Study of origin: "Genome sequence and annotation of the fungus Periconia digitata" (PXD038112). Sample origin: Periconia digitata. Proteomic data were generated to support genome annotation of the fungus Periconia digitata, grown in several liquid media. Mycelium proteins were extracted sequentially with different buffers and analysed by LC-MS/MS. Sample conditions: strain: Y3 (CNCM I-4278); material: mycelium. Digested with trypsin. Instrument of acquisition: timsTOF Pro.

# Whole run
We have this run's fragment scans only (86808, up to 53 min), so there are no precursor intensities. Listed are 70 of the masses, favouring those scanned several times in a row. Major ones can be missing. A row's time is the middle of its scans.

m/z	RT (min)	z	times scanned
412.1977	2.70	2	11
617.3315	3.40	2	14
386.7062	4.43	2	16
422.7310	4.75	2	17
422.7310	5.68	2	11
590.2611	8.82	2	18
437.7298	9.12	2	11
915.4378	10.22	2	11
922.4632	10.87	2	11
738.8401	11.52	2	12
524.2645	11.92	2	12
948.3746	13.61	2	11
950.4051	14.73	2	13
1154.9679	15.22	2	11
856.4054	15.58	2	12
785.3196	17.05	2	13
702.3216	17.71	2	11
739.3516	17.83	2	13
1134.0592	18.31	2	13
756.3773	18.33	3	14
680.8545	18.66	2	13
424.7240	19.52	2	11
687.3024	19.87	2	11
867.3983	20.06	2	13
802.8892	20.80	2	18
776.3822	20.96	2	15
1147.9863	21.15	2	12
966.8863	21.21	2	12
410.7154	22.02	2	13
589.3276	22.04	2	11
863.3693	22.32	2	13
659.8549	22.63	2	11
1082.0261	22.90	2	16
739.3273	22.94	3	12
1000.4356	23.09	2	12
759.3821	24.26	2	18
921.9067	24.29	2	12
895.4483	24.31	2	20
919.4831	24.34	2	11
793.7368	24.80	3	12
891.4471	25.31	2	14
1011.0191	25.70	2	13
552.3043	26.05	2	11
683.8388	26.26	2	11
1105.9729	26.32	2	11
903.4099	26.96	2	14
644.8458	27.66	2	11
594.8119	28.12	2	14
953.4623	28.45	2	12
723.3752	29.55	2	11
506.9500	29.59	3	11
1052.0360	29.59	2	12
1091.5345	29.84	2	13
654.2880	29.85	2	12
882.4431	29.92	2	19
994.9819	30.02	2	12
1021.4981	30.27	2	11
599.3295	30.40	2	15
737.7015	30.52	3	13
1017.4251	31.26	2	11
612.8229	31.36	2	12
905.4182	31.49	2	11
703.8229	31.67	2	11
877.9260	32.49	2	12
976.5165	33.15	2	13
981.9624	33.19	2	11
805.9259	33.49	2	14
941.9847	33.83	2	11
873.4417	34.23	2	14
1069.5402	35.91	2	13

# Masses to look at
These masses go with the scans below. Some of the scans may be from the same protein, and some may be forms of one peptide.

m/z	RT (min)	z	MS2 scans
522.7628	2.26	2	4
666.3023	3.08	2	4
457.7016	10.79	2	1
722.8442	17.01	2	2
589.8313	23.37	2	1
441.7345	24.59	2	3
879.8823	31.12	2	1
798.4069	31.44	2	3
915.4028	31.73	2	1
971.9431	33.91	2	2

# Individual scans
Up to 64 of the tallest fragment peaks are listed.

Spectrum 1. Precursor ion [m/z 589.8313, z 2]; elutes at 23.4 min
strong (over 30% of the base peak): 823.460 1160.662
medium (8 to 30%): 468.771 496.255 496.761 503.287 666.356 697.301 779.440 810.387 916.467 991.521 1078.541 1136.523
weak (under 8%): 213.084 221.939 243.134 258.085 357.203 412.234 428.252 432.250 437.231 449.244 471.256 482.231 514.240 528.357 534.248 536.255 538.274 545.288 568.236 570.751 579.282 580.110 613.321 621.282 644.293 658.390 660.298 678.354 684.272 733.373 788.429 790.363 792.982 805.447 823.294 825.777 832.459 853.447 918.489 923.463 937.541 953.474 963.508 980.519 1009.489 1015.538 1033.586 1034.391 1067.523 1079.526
Marked peaks: 613.321 -> y5+, 823.460 -> y7+, 412.234 -> y7++, 468.771 -> y8++, 243.134 -> b2+, 832.459 -> b7+, 805.447 -> y7-H2O+
Top candidate: EIIPIHEISK
Conf.: very low
Competing matches: none found
From: Ran-binding-domain-containing protein (PDIGIT_LOCUS4893, A0A9W4U9J8), if the peptide is right

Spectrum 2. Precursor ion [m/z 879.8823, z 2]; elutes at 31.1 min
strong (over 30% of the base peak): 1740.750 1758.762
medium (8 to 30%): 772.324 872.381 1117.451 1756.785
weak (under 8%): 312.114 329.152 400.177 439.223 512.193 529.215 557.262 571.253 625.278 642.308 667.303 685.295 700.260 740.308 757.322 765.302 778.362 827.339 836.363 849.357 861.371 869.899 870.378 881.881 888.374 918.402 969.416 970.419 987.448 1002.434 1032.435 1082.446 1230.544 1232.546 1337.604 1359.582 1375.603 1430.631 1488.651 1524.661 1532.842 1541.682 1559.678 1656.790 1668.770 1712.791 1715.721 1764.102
Marked peaks: 439.223 -> y3+, 685.295 -> y5+, 772.324 -> y6+, 1002.434 -> y8+, 1117.451 -> y9+, 1230.544 -> y10+, 1359.582 -> y11+, 1430.631 -> y12+, 1559.678 -> y13+, 329.152 -> b3+, 400.177 -> b4+, 529.215 -> b5+, 642.308 -> b6+, 757.322 -> b7+, 888.374 -> b8+, 987.448 -> b9+, 1541.682 -> y13-H2O+, 312.114 -> b3-NH3+, 512.193 -> b5-NH3+, 625.278 -> b6-NH3+, 740.308 -> b7-NH3+, 870.378 -> b8-H2O+, 969.416 -> b9-H2O+, 970.419 -> b9-NH3+, 1758.762 -> precursor+
Top candidate: QAEAEIDMVSDMYTR
Conf.: very high
Competing matches: none found
From: Mitochondrial import inner membrane translocase subunit (PDIGIT_LOCUS1561, A0A9W4U523)

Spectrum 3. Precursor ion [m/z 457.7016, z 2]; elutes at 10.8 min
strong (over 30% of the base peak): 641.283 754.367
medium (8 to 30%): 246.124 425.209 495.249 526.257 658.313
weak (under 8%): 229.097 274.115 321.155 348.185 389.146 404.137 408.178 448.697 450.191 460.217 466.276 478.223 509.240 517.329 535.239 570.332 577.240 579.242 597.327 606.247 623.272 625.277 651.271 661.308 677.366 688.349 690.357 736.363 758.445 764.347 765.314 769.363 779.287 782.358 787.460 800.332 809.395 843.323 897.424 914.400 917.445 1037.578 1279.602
Marked peaks: 425.209 -> y3+, 526.257 -> y4+, 641.283 -> y5+, 754.367 -> y6+, 389.146 -> b3+, 321.155 -> y2-NH3+, 623.272 -> y5-H2O+, 736.363 -> y6-H2O+, 246.124 -> a2+, 448.697 -> precursor-H2O++, 914.400 -> precursor+
Top candidate: C[Carbamidomethyl]LDTSYR
Conf.: very high
Competing matches: none found
From: Mitochondrial import inner membrane translocase subunit (PDIGIT_LOCUS1561, A0A9W4U523)

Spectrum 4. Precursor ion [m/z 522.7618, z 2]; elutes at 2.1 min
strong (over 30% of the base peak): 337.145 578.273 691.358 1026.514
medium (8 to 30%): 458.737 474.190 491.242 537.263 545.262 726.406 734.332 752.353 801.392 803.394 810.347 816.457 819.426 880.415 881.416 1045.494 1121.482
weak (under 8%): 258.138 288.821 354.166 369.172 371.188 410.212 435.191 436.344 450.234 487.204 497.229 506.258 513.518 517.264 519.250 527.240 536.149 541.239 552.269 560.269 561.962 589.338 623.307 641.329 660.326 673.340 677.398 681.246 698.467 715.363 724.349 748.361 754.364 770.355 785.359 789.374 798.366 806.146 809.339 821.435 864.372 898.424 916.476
Marked peaks: 491.242 -> y4+, 578.273 -> y5+, 691.358 -> y6+, 819.426 -> y7+, 410.212 -> y7++, 916.476 -> y8+, 458.737 -> y8++, 641.329 -> b6+, 770.355 -> b7+, 898.424 -> b8+, 560.269 -> y5-H2O+, 673.340 -> y6-H2O+, 801.392 -> y7-H2O+, 337.145 -> b3-NH3+, 450.234 -> b4-NH3+, 537.263 -> b5-NH3+, 623.307 -> b6-H2O+, 752.353 -> b7-H2O+, 880.415 -> b8-H2O+
Top candidate: QPQLSSEQK
Conf.: very high
Competing matches: none found
From: Mitochondrial import inner membrane translocase subunit (PDIGIT_LOCUS1561, A0A9W4U523)

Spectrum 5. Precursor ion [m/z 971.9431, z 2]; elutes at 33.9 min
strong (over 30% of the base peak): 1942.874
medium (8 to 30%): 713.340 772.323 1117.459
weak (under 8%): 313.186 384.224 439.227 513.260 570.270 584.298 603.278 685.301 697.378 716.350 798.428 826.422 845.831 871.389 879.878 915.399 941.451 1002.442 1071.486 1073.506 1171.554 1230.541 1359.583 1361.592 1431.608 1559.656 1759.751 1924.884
Compared with scan 2, the neutral mass is about 184.12 Da heavier. The peaks in common include scan 2's y3+, y5+, y6+, y8+, y9+, y10+, y11+ and y13+. Shifted by that mass: that scan's b4+ to 584.298 (b6+ here), b5+ to 713.340 (b7+ here), b6+ to 826.422 (b8+ here), b7+ to 941.451 (b9+ here), b9+ to 1171.554 (b11+ here).
Marked peaks: 439.227 -> y3+, 570.270 -> y4+, 685.301 -> y5+, 772.323 -> y6+, 871.389 -> y7+, 1002.442 -> y8+, 1117.459 -> y9+, 1230.541 -> y10+, 1359.583 -> y11+, 1559.656 -> y13+, 879.878 -> y15++, 915.399 -> y16++, 313.186 -> b3+, 384.224 -> b4+, 513.260 -> b5+, 584.298 -> b6+, 713.340 -> b7+, 826.422 -> b8+, 941.451 -> b9+, 1171.554 -> b11+, 798.428 -> a8+, 1942.874 -> precursor+
Top candidate: IAQAEAEIDMVSDMYTR
Conf.: very high
Competing matches: none found
From: Mitochondrial import inner membrane translocase subunit (PDIGIT_LOCUS1561, A0A9W4U523)

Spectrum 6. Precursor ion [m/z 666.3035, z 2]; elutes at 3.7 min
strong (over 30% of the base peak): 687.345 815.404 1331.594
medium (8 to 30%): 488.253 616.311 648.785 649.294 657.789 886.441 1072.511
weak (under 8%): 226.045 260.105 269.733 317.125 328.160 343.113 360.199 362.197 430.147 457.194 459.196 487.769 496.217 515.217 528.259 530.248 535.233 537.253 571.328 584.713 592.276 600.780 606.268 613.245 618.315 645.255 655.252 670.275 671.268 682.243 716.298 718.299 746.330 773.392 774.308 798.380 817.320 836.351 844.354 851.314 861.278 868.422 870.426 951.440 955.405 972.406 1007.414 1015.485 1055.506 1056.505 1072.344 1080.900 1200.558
Marked peaks: 360.199 -> y3+, 488.253 -> y5+, 616.311 -> y7+, 687.345 -> y8+, 815.404 -> y9+, 886.441 -> y10+, 1015.485 -> y11+, 1072.511 -> y12+, 1200.558 -> y13+, 600.780 -> y13++, 260.105 -> b2+, 317.125 -> b3+, 645.255 -> b6+, 716.298 -> b7+, 844.354 -> b9+, 972.406 -> b11+, 798.380 -> y9-NH3+, 592.276 -> y13-NH3++, 657.789 -> precursor-NH3++, 1331.594 -> precursor+, 328.160 -> internal-AQAG
Top candidate: MQGEAQAGAGAQGR
Conf.: very high
Competing matches: none found
From: Mitochondrial import inner membrane translocase subunit (PDIGIT_LOCUS1561, A0A9W4U523)

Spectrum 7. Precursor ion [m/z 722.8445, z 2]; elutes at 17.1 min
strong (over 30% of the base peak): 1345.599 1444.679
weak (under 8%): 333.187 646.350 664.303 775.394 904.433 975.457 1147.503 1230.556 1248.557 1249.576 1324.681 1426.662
Marked peaks: 333.187 -> y3+, 646.350 -> y6+, 775.394 -> y7+, 904.433 -> y8+, 975.457 -> y9+, 1147.503 -> y11+, 1248.557 -> y12+, 1345.599 -> y13+, 1230.556 -> y12-H2O+, 664.303 -> y13-H2O++, 1444.679 -> precursor+
Top candidate: VPTGDAEEEAIASR
Conf.: very high
Competing matches: none found
From: Alcohol dehydrogenase (PDIGIT_LOCUS4507, A0A9W4U840)

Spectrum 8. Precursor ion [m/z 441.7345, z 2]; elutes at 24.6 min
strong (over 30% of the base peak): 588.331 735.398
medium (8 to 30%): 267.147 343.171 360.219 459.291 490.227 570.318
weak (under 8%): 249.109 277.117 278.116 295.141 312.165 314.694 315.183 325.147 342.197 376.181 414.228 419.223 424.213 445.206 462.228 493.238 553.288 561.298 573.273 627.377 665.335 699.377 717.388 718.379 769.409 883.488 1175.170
Marked peaks: 360.219 -> y3+, 459.291 -> y4+, 588.331 -> y5+, 735.398 -> y6+, 295.141 -> b2+, 570.318 -> y5-H2O+, 717.388 -> y6-H2O+, 718.379 -> y6-NH3+, 267.147 -> a2+, 277.117 -> internal-FE, 376.181 -> internal-FEV, 490.227 -> internal-FEVN
Top candidate: FFEVNVK
Conf.: very high
Competing matches: none found
From: Mitochondrial import inner membrane translocase subunit (PDIGIT_LOCUS1561, A0A9W4U523)

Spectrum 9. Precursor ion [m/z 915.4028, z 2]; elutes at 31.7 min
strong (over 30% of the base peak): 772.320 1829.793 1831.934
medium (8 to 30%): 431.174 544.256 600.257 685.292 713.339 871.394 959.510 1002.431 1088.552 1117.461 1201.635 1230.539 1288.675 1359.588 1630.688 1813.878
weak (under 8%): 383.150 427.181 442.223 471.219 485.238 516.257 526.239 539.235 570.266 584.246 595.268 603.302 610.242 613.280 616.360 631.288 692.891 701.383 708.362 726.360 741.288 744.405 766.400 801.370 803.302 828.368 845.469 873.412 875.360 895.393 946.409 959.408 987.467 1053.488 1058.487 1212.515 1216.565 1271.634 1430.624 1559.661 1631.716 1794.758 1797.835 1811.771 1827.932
Relative to scan 2, this peptide measures about 71.04 Da heavier. Recurring here: that scan's y5+, y6+, y8+, y9+, y10+, y11+, y12+ and y13+. Shifted by that mass: scan 2's b4+ to 471.219 (b5+ here), b5+ to 600.257 (b6+ here), b6+ to 713.339 (b7+ here), b7+ to 828.368 (b8+ here), b8+ to 959.408 (b9+ here).
Marked peaks: 570.266 -> y4+, 685.292 -> y5+, 772.320 -> y6+, 871.394 -> y7+, 1002.431 -> y8+, 1117.461 -> y9+, 1230.539 -> y10+, 1359.588 -> y11+, 1430.624 -> y12+, 1559.661 -> y13+, 1630.688 -> y14+, 471.219 -> b5+, 600.257 -> b6+, 713.339 -> b7+, 828.368 -> b8+, 959.408 -> b9+, 1058.487 -> b10+, 1212.515 -> y10-H2O+, 383.150 -> b4-NH3+, 1829.793 -> precursor+
Top candidate: AQAEAEIDMVSDMYTR
Conf.: very high
Competing matches: none found
From: Mitochondrial import inner membrane translocase subunit (PDIGIT_LOCUS1561, A0A9W4U523)

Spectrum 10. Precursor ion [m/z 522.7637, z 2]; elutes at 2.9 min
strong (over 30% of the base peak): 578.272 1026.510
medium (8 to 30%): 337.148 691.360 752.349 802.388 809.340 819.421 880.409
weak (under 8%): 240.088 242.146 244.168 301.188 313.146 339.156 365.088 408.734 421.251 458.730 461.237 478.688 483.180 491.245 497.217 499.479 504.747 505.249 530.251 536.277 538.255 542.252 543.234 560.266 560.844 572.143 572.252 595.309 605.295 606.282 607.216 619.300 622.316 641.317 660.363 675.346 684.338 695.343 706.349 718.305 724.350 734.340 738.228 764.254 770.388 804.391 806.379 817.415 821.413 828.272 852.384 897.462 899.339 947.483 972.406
Same precursor as scan 4. The peaks in common include that scan's b6+, y4+, y5+, y6+ and y7+.
Marked peaks: 491.245 -> y4+, 578.272 -> y5+, 691.360 -> y6+, 819.421 -> y7+, 641.317 -> b6+, 560.266 -> y5-H2O+, 802.388 -> y7-NH3+, 337.148 -> b3-NH3+, 536.277 -> b5-H2O+, 752.349 -> b7-H2O+, 880.409 -> b8-H2O+
Top candidate: QPQLSSEQK
Conf.: very high
Competing matches: none found
From: Mitochondrial import inner membrane translocase subunit (PDIGIT_LOCUS1561, A0A9W4U523)

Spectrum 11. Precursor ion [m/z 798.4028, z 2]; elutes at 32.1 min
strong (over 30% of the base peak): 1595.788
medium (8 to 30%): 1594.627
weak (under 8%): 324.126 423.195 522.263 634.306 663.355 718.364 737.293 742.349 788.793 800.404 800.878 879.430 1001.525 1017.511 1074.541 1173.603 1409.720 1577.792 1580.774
Marked peaks: 718.364 -> y6+, 1017.511 -> y9+, 1074.541 -> y10+, 1173.603 -> y11+, 1409.720 -> y13+, 324.126 -> b3+, 423.195 -> b4+, 522.263 -> b5+, 1595.788 -> precursor+
Top candidate: DAHVVGDAISDLVER
Conf.: high
Competing matches: none found
From: Alcohol dehydrogenase (PDIGIT_LOCUS4507, A0A9W4U840)

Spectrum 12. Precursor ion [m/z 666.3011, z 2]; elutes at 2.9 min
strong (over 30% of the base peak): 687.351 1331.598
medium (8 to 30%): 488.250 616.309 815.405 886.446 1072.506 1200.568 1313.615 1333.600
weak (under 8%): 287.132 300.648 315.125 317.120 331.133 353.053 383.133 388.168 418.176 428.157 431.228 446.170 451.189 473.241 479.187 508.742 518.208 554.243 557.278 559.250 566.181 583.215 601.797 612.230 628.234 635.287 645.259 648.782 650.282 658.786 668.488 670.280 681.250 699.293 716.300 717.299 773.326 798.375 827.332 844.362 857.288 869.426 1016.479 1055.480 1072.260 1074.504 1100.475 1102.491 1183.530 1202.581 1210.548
The same precursor as scan 6. Recurring here: that scan's b9+, y5+, y7+, y8+, y9+, y10+, y12+ and y13+.
Marked peaks: 431.228 -> y4+, 488.250 -> y5+, 616.309 -> y7+, 687.351 -> y8+, 815.405 -> y9+, 886.446 -> y10+, 1072.506 -> y12+, 1200.568 -> y13+, 446.170 -> b4+, 645.259 -> b6+, 716.300 -> b7+, 773.326 -> b8+, 844.362 -> b9+, 1100.475 -> b12+, 798.375 -> y9-NH3+, 869.426 -> y10-NH3+, 1055.480 -> y12-NH3+, 1183.530 -> y13-NH3+, 428.157 -> b4-H2O+, 628.234 -> b6-NH3+, 827.332 -> b9-NH3+, 418.176 -> a4+, 1331.598 -> precursor+
Top candidate: MQGEAQAGAGAQGR
Conf.: very high
Competing matches: none found
From: Mitochondrial import inner membrane translocase subunit (PDIGIT_LOCUS1561, A0A9W4U523)

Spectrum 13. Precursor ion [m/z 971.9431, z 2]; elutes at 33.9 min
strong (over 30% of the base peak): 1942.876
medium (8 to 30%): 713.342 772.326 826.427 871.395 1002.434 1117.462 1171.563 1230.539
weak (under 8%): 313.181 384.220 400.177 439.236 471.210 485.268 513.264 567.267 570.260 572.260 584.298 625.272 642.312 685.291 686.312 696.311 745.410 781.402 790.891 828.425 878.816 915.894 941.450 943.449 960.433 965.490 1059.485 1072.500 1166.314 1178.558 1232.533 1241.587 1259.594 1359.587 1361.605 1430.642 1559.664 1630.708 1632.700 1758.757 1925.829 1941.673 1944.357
Same precursor as scan 5 and at about the same time. Recurring here: scan 5's y5+, y6+, y7+, y8+, y9+, y10+, y11+ and y13+.
Marked peaks: 439.236 -> y3+, 570.260 -> y4+, 685.291 -> y5+, 772.326 -> y6+, 871.395 -> y7+, 1002.434 -> y8+, 1117.462 -> y9+, 1230.539 -> y10+, 1359.587 -> y11+, 1430.642 -> y12+, 1559.664 -> y13+, 1630.708 -> y14+, 1758.757 -> y15+, 313.181 -> b3+, 384.220 -> b4+, 513.264 -> b5+, 584.298 -> b6+, 713.342 -> b7+, 826.427 -> b8+, 941.450 -> b9+, 1072.500 -> b10+, 1171.563 -> b11+, 567.267 -> b6-NH3+, 696.311 -> b7-NH3+, 485.268 -> a5+, 1942.876 -> precursor+
Top candidate: IAQAEAEIDMVSDMYTR
Conf.: very high
Competing matches: none found
From: Mitochondrial import inner membrane translocase subunit (PDIGIT_LOCUS1561, A0A9W4U523)

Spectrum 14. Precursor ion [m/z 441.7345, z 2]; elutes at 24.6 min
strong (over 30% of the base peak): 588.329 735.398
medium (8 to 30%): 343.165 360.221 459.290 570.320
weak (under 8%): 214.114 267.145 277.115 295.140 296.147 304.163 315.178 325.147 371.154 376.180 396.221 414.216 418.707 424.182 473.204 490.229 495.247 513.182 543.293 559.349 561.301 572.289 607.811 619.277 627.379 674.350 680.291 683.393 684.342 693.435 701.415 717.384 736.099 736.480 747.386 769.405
The same precursor as scan 8 and at about the same time. Shared peaks include that scan's b2+, y3+, y4+, y5+ and y6+.
Marked peaks: 360.221 -> y3+, 459.290 -> y4+, 588.329 -> y5+, 735.398 -> y6+, 295.140 -> b2+, 424.182 -> b3+, 570.320 -> y5-H2O+, 717.384 -> y6-H2O+, 619.277 -> b5-H2O+, 267.145 -> a2+, 277.115 -> internal-FE, 376.180 -> internal-FEV
Top candidate: FFEVNVK
Conf.: very high
Competing matches: none found
From: Mitochondrial import inner membrane translocase subunit (PDIGIT_LOCUS1561, A0A9W4U523)

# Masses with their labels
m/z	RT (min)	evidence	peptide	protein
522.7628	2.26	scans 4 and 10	QPQLSSEQK	Mitochondrial import inner membrane translocase subunit (A0A9W4U523)
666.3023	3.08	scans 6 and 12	MQGEAQAGAGAQGR	Mitochondrial import inner membrane translocase subunit (A0A9W4U523)
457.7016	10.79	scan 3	C[Carbamidomethyl]LDTSYR	Mitochondrial import inner membrane translocase subunit (A0A9W4U523)
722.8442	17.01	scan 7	VPTGDAEEEAIASR	Alcohol dehydrogenase (A0A9W4U840)
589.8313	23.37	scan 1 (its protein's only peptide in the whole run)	EIIPIHEISK (only a guess)	Ran-binding-domain-containing protein (A0A9W4U9J8), if the peptide is right (rests on one peptide)
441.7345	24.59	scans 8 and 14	FFEVNVK	Mitochondrial import inner membrane translocase subunit (A0A9W4U523)
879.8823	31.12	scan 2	QAEAEIDMVSDMYTR	Mitochondrial import inner membrane translocase subunit (A0A9W4U523)
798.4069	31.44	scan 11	DAHVVGDAISDLVER	Alcohol dehydrogenase (A0A9W4U840)
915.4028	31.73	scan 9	AQAEAEIDMVSDMYTR	Mitochondrial import inner membrane translocase subunit (A0A9W4U523)
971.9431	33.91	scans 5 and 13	IAQAEAEIDMVSDMYTR	Mitochondrial import inner membrane translocase subunit (A0A9W4U523)

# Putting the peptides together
- Scans 2, 3, 4, 5, 6, 8, 9, 10, 12, 13 and 14: 7 peptides of Mitochondrial import inner membrane translocase subunit (PDIGIT_LOCUS1561, A0A9W4U523). These scans cover residues 8-33, 42-48, 67-73 and 78-91 of its 95 residues.
- Scans 7 and 11: 2 peptides of Alcohol dehydrogenase (PDIGIT_LOCUS4507, A0A9W4U840). These scans cover residues 362-376 and 388-401 of its 422 residues.